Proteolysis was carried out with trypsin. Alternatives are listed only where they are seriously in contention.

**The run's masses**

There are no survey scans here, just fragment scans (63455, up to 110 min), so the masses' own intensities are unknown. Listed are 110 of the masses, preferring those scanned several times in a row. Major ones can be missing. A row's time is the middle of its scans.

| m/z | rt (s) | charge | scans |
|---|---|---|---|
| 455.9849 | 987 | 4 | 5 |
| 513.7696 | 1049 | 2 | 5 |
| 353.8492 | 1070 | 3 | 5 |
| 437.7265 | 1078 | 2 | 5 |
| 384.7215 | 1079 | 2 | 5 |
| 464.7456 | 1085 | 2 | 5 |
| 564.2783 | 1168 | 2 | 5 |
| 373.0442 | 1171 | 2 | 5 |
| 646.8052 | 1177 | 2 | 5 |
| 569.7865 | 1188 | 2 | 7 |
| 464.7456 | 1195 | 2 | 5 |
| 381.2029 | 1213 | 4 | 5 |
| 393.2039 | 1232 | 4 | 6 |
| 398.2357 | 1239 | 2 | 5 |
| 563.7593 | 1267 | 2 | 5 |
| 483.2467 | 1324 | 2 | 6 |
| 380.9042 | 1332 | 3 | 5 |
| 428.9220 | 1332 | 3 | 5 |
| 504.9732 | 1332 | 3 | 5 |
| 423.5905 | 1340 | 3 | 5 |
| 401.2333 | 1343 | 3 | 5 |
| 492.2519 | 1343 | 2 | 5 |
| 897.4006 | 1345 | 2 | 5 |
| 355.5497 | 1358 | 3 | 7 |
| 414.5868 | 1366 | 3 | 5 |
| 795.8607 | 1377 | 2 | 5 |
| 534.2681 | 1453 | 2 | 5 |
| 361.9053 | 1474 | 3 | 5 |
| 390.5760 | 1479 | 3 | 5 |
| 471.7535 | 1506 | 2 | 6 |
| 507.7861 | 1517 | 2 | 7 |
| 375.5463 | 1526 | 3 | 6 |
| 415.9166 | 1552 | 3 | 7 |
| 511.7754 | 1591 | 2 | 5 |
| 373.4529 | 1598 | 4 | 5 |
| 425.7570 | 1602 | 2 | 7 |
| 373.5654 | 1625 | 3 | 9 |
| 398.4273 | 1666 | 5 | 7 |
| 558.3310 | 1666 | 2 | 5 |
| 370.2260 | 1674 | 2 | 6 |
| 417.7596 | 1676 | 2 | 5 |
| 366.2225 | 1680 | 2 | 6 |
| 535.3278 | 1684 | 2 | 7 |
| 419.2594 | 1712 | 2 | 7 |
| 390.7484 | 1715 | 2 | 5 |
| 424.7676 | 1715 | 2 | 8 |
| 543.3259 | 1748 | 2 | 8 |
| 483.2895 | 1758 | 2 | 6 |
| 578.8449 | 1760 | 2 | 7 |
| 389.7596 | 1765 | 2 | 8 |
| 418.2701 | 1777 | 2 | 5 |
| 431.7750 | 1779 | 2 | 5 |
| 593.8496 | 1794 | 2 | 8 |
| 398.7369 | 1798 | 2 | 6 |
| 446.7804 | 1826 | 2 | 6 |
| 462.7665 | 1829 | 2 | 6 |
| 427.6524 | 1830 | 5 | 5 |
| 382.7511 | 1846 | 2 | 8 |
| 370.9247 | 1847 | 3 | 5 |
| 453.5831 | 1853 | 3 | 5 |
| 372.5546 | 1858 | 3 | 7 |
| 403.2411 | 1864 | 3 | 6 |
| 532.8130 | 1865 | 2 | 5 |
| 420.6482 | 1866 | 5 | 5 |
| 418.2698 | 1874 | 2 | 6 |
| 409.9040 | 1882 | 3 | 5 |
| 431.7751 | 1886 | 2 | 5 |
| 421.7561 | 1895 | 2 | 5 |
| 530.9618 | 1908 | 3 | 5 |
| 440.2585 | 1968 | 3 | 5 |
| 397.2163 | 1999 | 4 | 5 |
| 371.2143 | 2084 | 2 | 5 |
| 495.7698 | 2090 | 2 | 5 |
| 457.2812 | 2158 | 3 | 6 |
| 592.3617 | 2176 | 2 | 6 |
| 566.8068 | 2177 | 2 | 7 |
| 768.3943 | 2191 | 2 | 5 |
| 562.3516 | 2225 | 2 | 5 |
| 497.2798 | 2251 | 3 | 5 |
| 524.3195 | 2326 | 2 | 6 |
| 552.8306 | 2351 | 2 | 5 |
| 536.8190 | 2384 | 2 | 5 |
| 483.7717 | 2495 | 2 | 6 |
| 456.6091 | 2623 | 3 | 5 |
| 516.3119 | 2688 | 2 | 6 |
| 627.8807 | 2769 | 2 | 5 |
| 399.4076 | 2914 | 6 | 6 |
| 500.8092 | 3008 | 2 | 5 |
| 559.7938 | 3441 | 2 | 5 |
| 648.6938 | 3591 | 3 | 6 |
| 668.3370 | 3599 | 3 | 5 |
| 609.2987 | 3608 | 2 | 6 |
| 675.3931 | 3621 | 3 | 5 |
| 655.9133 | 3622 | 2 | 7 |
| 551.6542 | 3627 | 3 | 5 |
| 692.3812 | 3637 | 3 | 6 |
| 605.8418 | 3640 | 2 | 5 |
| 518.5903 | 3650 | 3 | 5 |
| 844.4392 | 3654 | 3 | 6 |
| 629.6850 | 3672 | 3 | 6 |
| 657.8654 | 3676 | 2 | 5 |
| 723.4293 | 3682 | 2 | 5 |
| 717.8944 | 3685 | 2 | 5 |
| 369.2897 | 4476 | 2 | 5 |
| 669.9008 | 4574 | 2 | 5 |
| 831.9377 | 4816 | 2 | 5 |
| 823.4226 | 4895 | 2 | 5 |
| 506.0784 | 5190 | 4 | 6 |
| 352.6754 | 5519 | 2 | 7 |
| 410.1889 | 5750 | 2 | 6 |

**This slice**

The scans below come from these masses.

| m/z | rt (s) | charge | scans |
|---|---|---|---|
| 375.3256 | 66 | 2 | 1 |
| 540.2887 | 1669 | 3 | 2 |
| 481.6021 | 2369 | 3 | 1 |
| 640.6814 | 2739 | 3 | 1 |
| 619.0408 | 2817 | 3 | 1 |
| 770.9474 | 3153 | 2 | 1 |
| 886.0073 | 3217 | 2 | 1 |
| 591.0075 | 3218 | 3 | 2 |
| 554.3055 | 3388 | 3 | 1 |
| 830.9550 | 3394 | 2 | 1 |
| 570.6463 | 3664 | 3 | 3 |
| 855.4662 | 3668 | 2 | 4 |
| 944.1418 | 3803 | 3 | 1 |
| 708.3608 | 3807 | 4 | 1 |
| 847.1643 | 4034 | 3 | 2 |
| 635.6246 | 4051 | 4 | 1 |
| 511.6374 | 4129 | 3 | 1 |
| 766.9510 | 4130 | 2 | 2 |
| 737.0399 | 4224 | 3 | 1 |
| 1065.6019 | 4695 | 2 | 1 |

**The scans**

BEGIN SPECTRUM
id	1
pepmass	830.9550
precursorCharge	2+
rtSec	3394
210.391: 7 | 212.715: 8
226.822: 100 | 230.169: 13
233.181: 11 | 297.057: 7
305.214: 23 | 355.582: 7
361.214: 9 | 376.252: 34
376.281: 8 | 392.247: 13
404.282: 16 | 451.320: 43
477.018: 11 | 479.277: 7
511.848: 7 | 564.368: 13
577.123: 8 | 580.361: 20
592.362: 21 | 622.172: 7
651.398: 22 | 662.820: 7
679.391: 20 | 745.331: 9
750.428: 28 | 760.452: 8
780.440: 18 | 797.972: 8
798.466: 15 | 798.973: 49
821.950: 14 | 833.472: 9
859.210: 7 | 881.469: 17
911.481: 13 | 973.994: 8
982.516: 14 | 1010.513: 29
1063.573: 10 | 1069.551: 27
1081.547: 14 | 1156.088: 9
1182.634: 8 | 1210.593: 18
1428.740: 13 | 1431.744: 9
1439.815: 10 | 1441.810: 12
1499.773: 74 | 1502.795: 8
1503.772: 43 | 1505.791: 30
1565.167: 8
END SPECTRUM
Possible identities:
1. [+304.2071]-SSLSAMEAEK[+304.2071] 0.99
Interpreted peaks:
y1 451.32
y2 580.36
y3 651.40
y4 780.44
y5 911.48
y6 982.52
y7 1069.55
y8 1182.63
b1 392.25
b2 479.28
b3 592.36
b4 679.39
b5 750.43
b6 881.47
b7 1010.51
b8 1081.55
b9 1210.59
a3 564.37
parent-H2O++ 821.95
intact tag 305.21

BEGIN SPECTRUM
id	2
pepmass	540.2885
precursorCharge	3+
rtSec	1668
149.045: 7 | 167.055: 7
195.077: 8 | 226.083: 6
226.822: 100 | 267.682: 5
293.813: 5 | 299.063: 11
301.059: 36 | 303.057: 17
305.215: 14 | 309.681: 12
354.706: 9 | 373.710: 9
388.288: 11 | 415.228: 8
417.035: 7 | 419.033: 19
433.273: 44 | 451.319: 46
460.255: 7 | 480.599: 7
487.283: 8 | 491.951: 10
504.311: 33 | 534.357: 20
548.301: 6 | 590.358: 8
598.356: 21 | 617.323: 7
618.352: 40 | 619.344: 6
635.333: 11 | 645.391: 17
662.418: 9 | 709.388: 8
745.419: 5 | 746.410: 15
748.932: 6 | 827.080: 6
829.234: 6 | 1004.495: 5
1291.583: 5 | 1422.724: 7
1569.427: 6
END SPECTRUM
Possible identities:
1. [+304.2071]-QANQM[+15.9949]QM[+15.9949]K[+304.2071] 0.99
Interpreted peaks:
y1 451.32
y2 598.36
b1 433.27
b2 504.31
b3 618.35
b4 746.41
y2-CH4SO 534.36
y3-CH4SO 662.42
y3-NH3 709.39
b2-NH3 487.28
a3 590.36
intact tag 305.22

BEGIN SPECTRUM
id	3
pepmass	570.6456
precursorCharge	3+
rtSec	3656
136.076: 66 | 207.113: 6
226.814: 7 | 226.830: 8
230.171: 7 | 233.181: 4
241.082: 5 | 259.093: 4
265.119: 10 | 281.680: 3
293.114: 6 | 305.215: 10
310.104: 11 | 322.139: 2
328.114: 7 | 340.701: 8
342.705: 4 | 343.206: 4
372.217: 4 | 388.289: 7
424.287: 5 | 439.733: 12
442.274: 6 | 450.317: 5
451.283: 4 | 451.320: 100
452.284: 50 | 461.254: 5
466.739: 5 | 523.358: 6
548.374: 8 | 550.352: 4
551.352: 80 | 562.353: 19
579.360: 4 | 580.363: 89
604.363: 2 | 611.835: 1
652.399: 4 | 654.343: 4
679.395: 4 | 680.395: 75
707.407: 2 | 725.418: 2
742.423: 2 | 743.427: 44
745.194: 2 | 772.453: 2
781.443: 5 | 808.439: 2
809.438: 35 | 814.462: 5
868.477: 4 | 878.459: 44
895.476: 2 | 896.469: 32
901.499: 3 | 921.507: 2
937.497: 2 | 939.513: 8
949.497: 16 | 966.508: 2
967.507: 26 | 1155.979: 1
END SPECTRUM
Possible identities:
1. [+304.2071]-FVEESAYEK[+304.2071] 0.99
Interpreted peaks:
y1 451.32
y2 580.36
y3 743.43
y3++ 372.22
y4 814.46
y5 901.50
b1 452.28
b2 551.35
b3 680.40
b4 809.44
b5 896.47
b6 967.51
y2-H2O 562.35
y2-H2O++ 281.68
y3-H2O 725.42
b5-H2O 878.46
b6-H2O 949.50
a1 424.29
a2 523.36
a3 652.40
a4 781.44
a5 868.48
a6 939.51
int. EE-H2O 241.08
int. EE 259.09
int. YE-CO 265.12
int. YE 293.11
int. SAY 322.14
immonium Y 136.08
intact tag 305.22

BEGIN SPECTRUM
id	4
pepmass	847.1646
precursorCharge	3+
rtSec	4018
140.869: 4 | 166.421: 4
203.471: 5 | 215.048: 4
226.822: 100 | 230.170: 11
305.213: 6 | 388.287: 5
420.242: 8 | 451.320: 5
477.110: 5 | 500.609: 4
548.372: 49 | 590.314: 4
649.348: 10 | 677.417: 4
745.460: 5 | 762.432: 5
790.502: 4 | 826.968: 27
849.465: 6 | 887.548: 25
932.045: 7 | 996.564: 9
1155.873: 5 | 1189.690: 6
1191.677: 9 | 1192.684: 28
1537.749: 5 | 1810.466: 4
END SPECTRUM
Possible identities:
1. [+304.2071]-N[+0.9840]GTAISLEEK[+304.2071]PLEPK[+304.2071] 0.99
Interpreted peaks:
y1 451.32
y2 548.37
y3 677.42
y4 790.50
y5 887.55
b1 420.24
b4 649.35
b5 762.43
b6 849.47
b10++ 826.97
b12++ 932.05
b13++ 996.56
intact tag 305.21

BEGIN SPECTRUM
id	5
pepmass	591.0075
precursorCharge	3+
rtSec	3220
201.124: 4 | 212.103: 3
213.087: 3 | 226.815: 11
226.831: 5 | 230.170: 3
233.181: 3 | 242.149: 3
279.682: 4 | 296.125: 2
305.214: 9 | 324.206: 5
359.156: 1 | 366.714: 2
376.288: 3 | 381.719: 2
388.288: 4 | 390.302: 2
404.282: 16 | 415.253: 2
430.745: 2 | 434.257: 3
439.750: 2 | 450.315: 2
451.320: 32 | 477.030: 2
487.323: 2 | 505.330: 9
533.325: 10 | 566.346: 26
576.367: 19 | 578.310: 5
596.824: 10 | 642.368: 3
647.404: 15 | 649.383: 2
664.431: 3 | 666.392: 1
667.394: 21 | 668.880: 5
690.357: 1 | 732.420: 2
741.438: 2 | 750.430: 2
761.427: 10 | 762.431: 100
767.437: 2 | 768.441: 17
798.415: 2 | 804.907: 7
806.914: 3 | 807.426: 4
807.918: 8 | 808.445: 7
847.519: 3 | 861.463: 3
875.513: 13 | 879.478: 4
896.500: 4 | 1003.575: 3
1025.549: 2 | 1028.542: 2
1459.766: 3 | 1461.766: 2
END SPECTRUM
Possible identities:
1. [+304.2071]-VTAADIQTTDK[+304.2071] 0.99
Interpreted peaks:
y1 451.32
y2 566.35
y3 667.39
y4 768.44
y5 896.50
b1 404.28
b2 505.33
b3 576.37
b4 647.40
b5 762.43
b6 875.51
b7 1003.58
y3-H2O 649.38
y4-H2O 750.43
y5-NH3 879.48
y5-H2O++ 439.75
b2-H2O 487.32
a1 376.29
a6 847.52
int. IQ 242.15
int. TAAD 359.16
intact tag 305.21

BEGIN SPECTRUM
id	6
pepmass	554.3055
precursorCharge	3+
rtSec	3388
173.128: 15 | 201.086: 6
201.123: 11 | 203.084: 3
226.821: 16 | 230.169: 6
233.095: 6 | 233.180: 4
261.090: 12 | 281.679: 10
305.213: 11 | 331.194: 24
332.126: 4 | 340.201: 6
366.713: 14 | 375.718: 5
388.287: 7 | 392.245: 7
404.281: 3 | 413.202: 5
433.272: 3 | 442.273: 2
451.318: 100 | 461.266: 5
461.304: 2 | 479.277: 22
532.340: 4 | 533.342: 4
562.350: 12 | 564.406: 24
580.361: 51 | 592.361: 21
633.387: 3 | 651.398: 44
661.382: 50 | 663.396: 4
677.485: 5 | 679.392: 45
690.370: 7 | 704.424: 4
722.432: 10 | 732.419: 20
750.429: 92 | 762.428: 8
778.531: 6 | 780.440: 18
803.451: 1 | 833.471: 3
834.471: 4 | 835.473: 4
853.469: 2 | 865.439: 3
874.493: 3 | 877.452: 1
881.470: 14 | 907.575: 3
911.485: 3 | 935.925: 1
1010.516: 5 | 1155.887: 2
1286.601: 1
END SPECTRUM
The same neutral mass as scan 1, at another charge and at about the same time. The peaks in common include scan 1's b5, b6, b7, y1, y2, y3, y4 and y5.
Possible identities:
1. [+304.2071]-SSLSAMEAEK[+304.2071] 0.99
Interpreted peaks:
y1 451.32
y2 580.36
y3 651.40
y4 780.44
y5 911.49
b1 392.25
b2 479.28
b3 592.36
b4 679.39
b5 750.43
b6 881.47
b7 1010.52
y2-H2O 562.35
y2-H2O++ 281.68
y3-H2O 633.39
y4-H2O 762.43
b2-H2O 461.27
b4-H2O 661.38
b5-H2O 732.42
a5 722.43
a6 853.47
int. SL-CO 173.13
int. EA 201.09
int. SL 201.12
int. AM 203.08
int. ME-CO 233.10
int. ME 261.09
int. AME 332.13
intact tag 305.21

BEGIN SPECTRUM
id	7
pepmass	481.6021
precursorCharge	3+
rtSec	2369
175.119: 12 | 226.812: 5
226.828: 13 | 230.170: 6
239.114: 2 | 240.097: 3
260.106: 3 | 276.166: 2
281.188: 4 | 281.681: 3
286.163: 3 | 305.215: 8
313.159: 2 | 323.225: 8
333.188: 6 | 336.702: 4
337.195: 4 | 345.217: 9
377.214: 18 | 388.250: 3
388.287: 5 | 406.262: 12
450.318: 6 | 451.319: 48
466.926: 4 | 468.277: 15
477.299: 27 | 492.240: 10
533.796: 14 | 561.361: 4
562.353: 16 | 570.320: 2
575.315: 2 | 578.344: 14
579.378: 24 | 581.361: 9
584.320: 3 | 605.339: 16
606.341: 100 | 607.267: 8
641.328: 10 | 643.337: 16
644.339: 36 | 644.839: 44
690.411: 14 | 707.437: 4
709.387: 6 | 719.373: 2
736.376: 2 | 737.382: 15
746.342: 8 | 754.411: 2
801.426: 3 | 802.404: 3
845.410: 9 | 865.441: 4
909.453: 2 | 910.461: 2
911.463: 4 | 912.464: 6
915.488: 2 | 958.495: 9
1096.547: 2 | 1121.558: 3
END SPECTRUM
Possible identities:
1. [+304.2071]-YIVRDDTTR 0.99
Interpreted peaks:
y1 175.12
y2 276.17
y3 377.21
y4 492.24
y5 607.27
b1 468.28
b2 581.36
b6++ 533.80
b7++ 584.32
y6-NH3 746.34
y7-NH3 845.41
y8-NH3 958.50
b7-H2O++ 575.32
intact tag 305.22

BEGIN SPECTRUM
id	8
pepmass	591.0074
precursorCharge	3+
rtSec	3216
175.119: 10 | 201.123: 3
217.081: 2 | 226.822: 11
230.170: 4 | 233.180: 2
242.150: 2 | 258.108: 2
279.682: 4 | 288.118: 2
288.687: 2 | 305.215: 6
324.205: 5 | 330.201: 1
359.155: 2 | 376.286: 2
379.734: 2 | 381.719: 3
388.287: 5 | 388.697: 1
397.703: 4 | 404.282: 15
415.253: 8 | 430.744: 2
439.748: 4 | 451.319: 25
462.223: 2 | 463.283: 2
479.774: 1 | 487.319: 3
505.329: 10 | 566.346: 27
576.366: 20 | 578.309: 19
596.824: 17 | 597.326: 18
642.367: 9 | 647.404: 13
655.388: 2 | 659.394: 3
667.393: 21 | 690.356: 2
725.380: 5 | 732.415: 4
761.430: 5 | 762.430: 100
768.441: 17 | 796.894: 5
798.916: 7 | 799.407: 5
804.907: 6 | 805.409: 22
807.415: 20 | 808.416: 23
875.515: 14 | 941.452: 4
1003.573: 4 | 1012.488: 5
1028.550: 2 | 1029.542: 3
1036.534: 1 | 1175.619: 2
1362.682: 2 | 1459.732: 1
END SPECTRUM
Same precursor as scan 5 and at about the same time. The peaks in common include scan 5's b4, b5, b6, b7, y1, y2, y3 and y4.
Possible identities:
1. [+304.2071]-VTAADIQTTDK[+304.2071] 0.99
Interpreted peaks:
y1 451.32
y2 566.35
y3 667.39
y4 768.44
b1 404.28
b2 505.33
b3 576.37
b4 647.40
b5 762.43
b6 875.52
b7 1003.57
y5-H2O++ 439.75
b2-H2O 487.32
a1 376.29
int. TD 217.08
int. IQ 242.15
int. AAD 258.11
int. TAAD 359.16
intact tag 305.22

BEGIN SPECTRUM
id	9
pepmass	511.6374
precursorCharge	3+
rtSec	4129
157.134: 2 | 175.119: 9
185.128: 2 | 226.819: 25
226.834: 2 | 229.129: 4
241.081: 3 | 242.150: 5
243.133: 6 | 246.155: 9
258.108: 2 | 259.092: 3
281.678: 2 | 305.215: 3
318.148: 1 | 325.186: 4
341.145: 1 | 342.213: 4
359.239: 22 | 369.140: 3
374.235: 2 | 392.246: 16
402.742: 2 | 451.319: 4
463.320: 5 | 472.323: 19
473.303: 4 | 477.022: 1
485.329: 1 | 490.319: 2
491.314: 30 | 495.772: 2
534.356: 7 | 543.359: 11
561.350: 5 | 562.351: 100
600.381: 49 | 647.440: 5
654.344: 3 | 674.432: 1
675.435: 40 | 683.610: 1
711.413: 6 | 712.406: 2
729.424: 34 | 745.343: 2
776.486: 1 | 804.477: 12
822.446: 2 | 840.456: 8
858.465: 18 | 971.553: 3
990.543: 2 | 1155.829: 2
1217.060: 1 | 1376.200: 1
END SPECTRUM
Possible identities:
1. [+304.2071]-SVALEEGAILAR 0.99
Interpreted peaks:
y1 175.12
y2 246.16
y3 359.24
y4 472.32
y5 543.36
y6 600.38
y7 729.42
y8 858.47
y9 971.55
b1 392.25
b2 491.31
b3 562.35
b4 675.44
b5 804.48
b7 990.54
y2-NH3 229.13
y3-NH3 342.21
y7-H2O 711.41
y8-H2O 840.46
b2-H2O 473.30
a2 463.32
a3 534.36
a4 647.44
a5 776.49
int. AL-CO 157.13
int. AL 185.13
int. EE-H2O 241.08
int. GAI 242.15
int. LE 243.13
int. EGA 258.11
int. EE 259.09
intact tag 305.22

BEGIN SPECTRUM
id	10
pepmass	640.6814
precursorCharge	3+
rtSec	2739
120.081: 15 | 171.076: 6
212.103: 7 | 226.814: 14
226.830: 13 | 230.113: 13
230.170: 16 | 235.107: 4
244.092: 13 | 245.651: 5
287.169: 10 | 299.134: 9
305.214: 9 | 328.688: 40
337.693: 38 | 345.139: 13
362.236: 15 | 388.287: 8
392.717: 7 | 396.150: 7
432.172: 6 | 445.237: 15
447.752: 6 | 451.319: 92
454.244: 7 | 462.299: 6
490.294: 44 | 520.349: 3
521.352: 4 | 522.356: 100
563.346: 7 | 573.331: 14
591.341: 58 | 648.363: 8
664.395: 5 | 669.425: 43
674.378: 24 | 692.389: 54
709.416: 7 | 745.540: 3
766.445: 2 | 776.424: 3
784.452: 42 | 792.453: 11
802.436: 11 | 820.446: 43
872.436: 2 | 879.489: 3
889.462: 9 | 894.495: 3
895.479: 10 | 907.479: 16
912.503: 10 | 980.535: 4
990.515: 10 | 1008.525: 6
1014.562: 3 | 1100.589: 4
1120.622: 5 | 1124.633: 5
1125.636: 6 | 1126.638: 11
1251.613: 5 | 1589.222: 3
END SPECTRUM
Possible identities:
1. [+304.2071]-GQTTQSTQDFAK[+304.2071] 0.99
Interpreted peaks:
y1 451.32
y2 522.36
y3 669.43
y4 784.45
y5 912.50
y7 1100.59
b1 362.24
b2 490.29
b3 591.34
b4 692.39
b5 820.45
b6 907.48
b7 1008.53
b9 1251.61
y4-H2O 766.45
y5-H2O 894.50
y5-NH3 895.48
y5-H2O++ 447.75
b3-H2O 573.33
b4-H2O 674.38
b5-H2O 802.44
b6-H2O 889.46
b7-H2O 990.52
a2 462.30
a3 563.35
a4 664.40
a5 792.45
a6 879.49
a7 980.54
int. QT-H2O 212.10
int. QT 230.11
int. QD 244.09
int. TQD 345.14
int. STQD 432.17
immonium F 120.08
intact tag 305.21

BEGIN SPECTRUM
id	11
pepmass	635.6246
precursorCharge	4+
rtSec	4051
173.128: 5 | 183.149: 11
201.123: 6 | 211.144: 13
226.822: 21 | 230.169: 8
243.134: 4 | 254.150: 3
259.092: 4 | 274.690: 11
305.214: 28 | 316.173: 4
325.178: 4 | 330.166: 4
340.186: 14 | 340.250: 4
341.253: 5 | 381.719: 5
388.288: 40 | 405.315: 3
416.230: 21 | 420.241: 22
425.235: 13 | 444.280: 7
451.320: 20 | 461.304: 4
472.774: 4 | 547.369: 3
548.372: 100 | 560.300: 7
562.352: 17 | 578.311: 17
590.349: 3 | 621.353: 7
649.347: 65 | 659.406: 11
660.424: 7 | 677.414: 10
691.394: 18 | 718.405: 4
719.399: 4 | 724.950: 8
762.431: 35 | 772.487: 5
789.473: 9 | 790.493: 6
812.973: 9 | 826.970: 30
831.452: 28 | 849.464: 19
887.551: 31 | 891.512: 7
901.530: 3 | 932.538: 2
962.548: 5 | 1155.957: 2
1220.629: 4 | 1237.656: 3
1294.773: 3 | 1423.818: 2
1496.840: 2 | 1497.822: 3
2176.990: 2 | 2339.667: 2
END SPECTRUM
The same neutral mass as scan 4, at another charge. The peaks in common include scan 4's b5, b6, b10++, y1, y2, y3, y4 and y5.
Possible identities:
1. [+304.2071]-N[+0.9840]GTAISLEEK[+304.2071]PLEPK[+304.2071] 0.99
Interpreted peaks:
y1 451.32
y2 548.37
y2++ 274.69
y3 677.41
y4 790.49
y5 887.55
y5++ 444.28
y6++ 660.42
y7++ 724.95
y8++ 789.47
b1 420.24
b3 578.31
b4 649.35
b5 762.43
b6 849.46
b7 962.55
b9 1220.63
b10++ 826.97
y3-H2O 659.41
y4-H2O 772.49
b3-H2O 560.30
b6-H2O 831.45
a4 621.35
int. IS-CO 173.13
int. PL-CO 183.15
int. IS 201.12
int. PL 211.14
int. LE 243.13
int. EE 259.09
int. SLE 330.17
int. PLE 340.19
int. EK[+304.2071] 562.35
int. EEK[+304.2071] 691.39
intact tag 305.21

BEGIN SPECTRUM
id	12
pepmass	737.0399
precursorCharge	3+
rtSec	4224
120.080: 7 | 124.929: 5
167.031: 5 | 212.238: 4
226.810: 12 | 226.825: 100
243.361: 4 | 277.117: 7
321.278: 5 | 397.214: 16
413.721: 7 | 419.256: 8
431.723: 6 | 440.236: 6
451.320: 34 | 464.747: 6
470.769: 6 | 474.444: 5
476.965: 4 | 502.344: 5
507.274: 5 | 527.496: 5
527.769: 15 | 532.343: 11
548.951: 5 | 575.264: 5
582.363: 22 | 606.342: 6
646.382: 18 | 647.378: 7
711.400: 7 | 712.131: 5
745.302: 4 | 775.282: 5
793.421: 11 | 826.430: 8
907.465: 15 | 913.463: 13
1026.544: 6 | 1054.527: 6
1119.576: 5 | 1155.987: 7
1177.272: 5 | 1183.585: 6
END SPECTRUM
Possible identities:
1. [+304.2071]-NLNM[+15.9949]NFELSDEMK[+304.2071] 0.99
Interpreted peaks:
y1 451.32
y2 582.36
y3 711.40
y4 826.43
y4++ 413.72
y5 913.46
y6 1026.54
b1 419.26
b2 532.34
b3 646.38
b4 793.42
b5 907.47
b6 1054.53
b7 1183.59
b7-CH4SO 1119.58
immonium F 120.08

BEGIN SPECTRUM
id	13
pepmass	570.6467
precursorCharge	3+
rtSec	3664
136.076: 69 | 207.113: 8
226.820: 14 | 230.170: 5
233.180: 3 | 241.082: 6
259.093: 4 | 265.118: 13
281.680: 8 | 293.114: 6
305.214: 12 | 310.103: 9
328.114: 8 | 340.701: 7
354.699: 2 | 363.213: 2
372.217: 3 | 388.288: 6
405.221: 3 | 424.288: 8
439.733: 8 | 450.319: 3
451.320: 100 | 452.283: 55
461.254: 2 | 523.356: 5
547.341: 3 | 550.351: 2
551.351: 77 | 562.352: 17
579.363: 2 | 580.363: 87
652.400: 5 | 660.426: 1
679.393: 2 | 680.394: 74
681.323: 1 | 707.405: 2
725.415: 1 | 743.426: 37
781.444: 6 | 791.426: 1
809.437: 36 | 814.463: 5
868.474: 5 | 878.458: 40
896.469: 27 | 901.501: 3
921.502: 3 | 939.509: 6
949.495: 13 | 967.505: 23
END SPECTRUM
The same precursor as scan 3 and at about the same time. Recurring here: that scan's b5, b6, y1, y2, y3, y3++, y4 and y5.
Possible identities:
1. [+304.2071]-FVEESAYEK[+304.2071] 0.99
Interpreted peaks:
y1 451.32
y2 580.36
y3 743.43
y3++ 372.22
y4 814.46
y5 901.50
b1 452.28
b2 551.35
b3 680.39
b4 809.44
b5 896.47
b6 967.51
y2-H2O 562.35
y2-H2O++ 281.68
y3-H2O 725.42
y3-H2O++ 363.21
b4-H2O 791.43
b5-H2O 878.46
b6-H2O 949.50
a1 424.29
a2 523.36
a3 652.40
a4 781.44
a5 868.47
a6 939.51
int. EE-H2O 241.08
int. EE 259.09
int. YE-CO 265.12
int. YE 293.11
immonium Y 136.08
intact tag 305.21

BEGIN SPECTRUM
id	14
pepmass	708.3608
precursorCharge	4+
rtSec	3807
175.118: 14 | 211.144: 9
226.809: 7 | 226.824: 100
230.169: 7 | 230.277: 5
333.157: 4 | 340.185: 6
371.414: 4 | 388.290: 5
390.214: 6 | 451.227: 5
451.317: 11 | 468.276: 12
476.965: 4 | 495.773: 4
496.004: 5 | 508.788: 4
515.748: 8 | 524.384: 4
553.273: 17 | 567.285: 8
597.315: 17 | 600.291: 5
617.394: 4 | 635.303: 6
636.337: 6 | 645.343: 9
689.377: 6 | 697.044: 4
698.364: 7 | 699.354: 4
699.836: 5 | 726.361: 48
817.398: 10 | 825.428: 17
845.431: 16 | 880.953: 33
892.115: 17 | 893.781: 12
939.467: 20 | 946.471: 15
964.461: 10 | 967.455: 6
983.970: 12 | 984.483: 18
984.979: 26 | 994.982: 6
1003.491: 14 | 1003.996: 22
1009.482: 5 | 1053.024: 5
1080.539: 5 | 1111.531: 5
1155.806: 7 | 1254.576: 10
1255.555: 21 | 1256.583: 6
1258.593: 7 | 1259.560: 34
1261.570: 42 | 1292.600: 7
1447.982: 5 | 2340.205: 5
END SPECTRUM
Possible identities:
1. [+304.2071]-YEEVNMALQRPDIASNQTQYR 0.99
Interpreted peaks:
y1 175.12
y4 567.29
y8 967.46
y9 1080.54
y11 1292.60
y14++ 845.43
y15++ 880.95
y16++ 946.47
y17++ 1003.49
y18++ 1053.02
b1 468.28
b2 597.32
b3 726.36
b4 825.43
b5 939.47
y17-NH3++ 994.98
a3 698.36
y17++ isotope 1004.00

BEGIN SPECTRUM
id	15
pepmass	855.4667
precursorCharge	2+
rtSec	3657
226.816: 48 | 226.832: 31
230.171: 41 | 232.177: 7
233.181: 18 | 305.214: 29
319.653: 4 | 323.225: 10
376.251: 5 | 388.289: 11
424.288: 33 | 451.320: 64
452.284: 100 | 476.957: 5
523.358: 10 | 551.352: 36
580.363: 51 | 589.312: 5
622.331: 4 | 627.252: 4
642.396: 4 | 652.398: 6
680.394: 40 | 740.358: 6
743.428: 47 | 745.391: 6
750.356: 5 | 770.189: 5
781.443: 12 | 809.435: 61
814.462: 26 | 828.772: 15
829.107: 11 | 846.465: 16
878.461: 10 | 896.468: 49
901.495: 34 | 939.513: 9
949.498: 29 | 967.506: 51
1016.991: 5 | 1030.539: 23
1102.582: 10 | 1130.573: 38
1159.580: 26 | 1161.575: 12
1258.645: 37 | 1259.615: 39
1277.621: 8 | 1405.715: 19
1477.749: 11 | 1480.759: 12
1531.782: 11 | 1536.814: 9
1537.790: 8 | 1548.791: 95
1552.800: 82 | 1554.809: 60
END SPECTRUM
The same neutral mass as scan 13, in a different charge state and at about the same time. Shared peaks include scan 13's b4, b5, b6, y1, y2, y3, y4 and y5.
Possible identities:
1. [+304.2071]-FVEESAYEK[+304.2071] 0.99
Interpreted peaks:
y1 451.32
y2 580.36
y3 743.43
y4 814.46
y5 901.50
y6 1030.54
y7 1159.58
y8 1258.65
b1 452.28
b2 551.35
b3 680.39
b4 809.44
b5 896.47
b6 967.51
b7 1130.57
b8 1259.62
b5-H2O 878.46
b6-H2O 949.50
a1 424.29
a2 523.36
a3 652.40
a4 781.44
a6 939.51
a7 1102.58
parent-H2O++ 846.47
intact tag 305.21

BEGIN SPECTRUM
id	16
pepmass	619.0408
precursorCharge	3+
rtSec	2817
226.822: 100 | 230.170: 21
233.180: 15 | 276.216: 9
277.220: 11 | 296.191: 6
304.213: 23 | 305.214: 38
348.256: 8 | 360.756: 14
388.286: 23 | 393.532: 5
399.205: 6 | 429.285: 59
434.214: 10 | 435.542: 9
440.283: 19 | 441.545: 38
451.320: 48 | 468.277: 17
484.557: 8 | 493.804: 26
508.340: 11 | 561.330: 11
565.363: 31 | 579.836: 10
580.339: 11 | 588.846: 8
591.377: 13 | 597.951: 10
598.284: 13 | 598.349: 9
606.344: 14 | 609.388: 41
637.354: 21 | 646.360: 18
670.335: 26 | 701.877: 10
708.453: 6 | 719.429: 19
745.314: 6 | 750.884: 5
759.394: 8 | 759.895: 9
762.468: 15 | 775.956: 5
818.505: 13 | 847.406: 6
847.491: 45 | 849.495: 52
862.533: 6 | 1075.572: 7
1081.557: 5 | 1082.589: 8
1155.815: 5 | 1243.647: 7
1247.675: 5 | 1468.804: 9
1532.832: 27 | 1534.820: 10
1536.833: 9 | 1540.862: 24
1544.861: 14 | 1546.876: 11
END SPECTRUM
Possible identities: no peptide assigned

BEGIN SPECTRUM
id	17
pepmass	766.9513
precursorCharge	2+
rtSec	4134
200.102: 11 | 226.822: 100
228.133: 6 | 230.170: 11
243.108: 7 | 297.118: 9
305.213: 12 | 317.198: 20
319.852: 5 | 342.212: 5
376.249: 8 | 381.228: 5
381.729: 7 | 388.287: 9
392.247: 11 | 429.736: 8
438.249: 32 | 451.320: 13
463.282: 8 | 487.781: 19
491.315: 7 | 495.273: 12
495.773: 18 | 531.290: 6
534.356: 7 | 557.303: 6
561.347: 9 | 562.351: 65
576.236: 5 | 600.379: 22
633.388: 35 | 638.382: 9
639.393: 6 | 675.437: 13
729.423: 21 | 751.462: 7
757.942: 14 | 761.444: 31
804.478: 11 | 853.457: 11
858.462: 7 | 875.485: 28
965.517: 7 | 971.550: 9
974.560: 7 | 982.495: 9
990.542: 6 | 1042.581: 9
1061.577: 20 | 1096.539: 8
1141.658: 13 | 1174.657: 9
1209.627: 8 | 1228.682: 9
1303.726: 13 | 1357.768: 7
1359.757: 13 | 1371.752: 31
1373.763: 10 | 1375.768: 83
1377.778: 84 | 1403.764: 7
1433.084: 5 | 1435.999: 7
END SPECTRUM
The same neutral mass as scan 9, at another charge and at about the same time. Shared peaks include scan 9's b3, b4, b5, b7, y6, y7, y8 and y9.
Possible identities:
1. [+304.2071]-SVALEEGAILAR 0.99
Interpreted peaks:
y6 600.38
y7 729.42
y8 858.46
y8++ 429.74
y9 971.55
y10 1042.58
y11 1141.66
b1 392.25
b2 491.32
b3 562.35
b4 675.44
b5 804.48
b7 990.54
b8 1061.58
b9 1174.66
y3-NH3 342.21
a3 534.36
parent-H2O++ 757.94
intact tag 305.21

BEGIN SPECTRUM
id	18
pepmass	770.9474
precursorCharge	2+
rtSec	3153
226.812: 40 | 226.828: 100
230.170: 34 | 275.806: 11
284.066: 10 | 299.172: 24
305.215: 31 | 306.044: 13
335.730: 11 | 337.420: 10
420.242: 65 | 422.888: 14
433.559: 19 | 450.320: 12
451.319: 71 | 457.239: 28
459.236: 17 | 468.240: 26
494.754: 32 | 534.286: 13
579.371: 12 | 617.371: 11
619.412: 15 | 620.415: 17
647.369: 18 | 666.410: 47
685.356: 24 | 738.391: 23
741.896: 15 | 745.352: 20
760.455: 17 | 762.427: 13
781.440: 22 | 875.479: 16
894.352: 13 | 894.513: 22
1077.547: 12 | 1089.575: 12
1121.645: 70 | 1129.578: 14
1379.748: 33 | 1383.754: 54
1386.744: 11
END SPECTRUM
Possible identities:
1. [+304.2071]-N[+0.9840]NLIDSQK[+304.2071] 0.99
Interpreted peaks:
y1 451.32
y2 579.37
y3 666.41
y4 781.44
y5 894.51
y7 1121.65
b1 420.24
b2 534.29
b3 647.37
b4 760.46
b5 875.48
parent-NH3++ 762.43
intact tag 305.22

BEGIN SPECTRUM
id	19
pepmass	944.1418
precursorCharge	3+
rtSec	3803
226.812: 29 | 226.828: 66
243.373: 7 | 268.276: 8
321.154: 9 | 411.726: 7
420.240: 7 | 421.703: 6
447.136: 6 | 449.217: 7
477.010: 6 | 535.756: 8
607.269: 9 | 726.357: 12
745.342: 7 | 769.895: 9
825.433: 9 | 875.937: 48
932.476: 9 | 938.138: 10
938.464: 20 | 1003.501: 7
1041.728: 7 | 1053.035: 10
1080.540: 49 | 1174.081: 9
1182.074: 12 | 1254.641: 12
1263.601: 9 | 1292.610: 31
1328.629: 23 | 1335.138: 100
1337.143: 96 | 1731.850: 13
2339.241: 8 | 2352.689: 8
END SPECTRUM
The same neutral mass as scan 14, at another charge and at about the same time. Recurring here: that scan's b3, b4, y9, y11, y17++ and y18++.
Possible identities:
1. [+304.2071]-YEEVNMALQRPDIASNQTQYR 0.90
Interpreted peaks:
y9 1080.54
y11 1292.61
y17++ 1003.50
y18++ 1053.04
y20++ 1182.07
b3 726.36
b4 825.43
b8 1254.64
b10++ 769.90
b12++ 875.94
b13++ 932.48
b20++ 1328.63
y2-NH3 321.15
y3-NH3 449.22
b18-H2O++ 1174.08
parent-H2O+++ 938.14
parent-NH3+++ 938.46

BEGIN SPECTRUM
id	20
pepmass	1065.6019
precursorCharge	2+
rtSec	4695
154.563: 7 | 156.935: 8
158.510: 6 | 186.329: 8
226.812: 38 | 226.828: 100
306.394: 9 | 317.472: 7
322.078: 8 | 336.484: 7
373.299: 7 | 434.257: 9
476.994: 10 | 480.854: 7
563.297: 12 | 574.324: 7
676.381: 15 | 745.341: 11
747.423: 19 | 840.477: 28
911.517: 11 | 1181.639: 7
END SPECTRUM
Possible identities:
1. [+304.2071]-EEIAPVYLAPEYK[+304.2071] 0.99
Interpreted peaks:
y4 840.48
y5 911.52
b1 434.26
b2 563.30
b3 676.38
b4 747.42

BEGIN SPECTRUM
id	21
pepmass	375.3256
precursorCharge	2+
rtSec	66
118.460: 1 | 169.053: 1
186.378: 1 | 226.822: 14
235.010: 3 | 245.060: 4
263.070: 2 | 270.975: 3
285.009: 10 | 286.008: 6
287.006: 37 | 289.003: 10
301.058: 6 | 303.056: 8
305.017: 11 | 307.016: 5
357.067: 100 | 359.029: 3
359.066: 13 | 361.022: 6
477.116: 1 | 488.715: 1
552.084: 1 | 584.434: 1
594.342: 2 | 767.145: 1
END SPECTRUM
Possible identities: not identified

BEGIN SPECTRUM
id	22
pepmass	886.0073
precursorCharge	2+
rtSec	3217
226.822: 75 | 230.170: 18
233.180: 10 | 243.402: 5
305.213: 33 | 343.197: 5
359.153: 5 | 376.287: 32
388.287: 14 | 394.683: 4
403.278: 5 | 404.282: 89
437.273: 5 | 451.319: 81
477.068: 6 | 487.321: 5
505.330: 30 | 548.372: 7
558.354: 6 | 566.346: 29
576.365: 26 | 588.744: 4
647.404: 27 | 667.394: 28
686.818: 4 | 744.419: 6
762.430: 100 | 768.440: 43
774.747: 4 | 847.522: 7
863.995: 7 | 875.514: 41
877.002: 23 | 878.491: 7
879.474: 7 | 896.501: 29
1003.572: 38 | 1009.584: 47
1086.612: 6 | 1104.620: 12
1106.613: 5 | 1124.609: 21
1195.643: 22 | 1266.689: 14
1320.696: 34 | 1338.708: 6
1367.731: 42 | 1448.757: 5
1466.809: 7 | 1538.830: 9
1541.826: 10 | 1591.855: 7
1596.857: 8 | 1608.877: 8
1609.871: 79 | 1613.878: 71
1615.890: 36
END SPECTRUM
Same neutral mass as scan 8, in a different charge state and at about the same time. The peaks in common include scan 8's b4, b5, b6, b7, y1, y2, y3 and y4.
Possible identities:
1. [+304.2071]-VTAADIQTTDK[+304.2071] 0.99
Interpreted peaks:
y1 451.32
y2 566.35
y3 667.39
y4 768.44
y5 896.50
y6 1009.58
y7 1124.61
y8 1195.64
y9 1266.69
y10 1367.73
b1 404.28
b2 505.33
b3 576.37
b4 647.40
b5 762.43
b6 875.51
b7 1003.57
b8 1104.62
b10 1320.70
y5-H2O 878.49
y5-NH3 879.47
b2-H2O 487.32
b3-H2O 558.35
b5-H2O 744.42
b8-H2O 1086.61
a1 376.29
a3 548.37
a6 847.52
parent-H2O++ 877.00
int. IQT 343.20
int. TAAD 359.15
intact tag 305.21

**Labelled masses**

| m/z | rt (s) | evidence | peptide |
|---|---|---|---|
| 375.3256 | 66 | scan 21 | unknown |
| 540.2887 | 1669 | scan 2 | [+304.2071]-QANQM[+15.9949]QM[+15.9949]K[+304.2071] |
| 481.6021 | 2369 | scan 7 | [+304.2071]-YIVRDDTTR |
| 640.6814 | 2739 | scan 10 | [+304.2071]-GQTTQSTQDFAK[+304.2071] |
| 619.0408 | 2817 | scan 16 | unknown |
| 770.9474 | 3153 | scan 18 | [+304.2071]-N[+0.9840]NLIDSQK[+304.2071] |
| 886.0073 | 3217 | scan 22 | [+304.2071]-VTAADIQTTDK[+304.2071] |
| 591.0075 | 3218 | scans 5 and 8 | [+304.2071]-VTAADIQTTDK[+304.2071] |
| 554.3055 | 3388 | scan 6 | [+304.2071]-SSLSAMEAEK[+304.2071] |
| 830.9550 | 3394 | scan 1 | [+304.2071]-SSLSAMEAEK[+304.2071] |
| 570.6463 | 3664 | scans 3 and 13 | [+304.2071]-FVEESAYEK[+304.2071] |
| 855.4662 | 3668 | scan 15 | [+304.2071]-FVEESAYEK[+304.2071] |
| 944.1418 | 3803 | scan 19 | [+304.2071]-YEEVNMALQRPDIASNQTQYR |
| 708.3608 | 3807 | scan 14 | [+304.2071]-YEEVNMALQRPDIASNQTQYR |
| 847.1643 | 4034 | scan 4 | [+304.2071]-N[+0.9840]GTAISLEEK[+304.2071]PLEPK[+304.2071] |
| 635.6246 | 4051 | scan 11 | [+304.2071]-N[+0.9840]GTAISLEEK[+304.2071]PLEPK[+304.2071] |
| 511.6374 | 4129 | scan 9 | [+304.2071]-SVALEEGAILAR |
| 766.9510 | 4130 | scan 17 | [+304.2071]-SVALEEGAILAR |
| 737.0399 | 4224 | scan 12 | [+304.2071]-NLNM[+15.9949]NFELSDEMK[+304.2071] |
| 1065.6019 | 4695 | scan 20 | [+304.2071]-EEIAPVYLAPEYK[+304.2071] |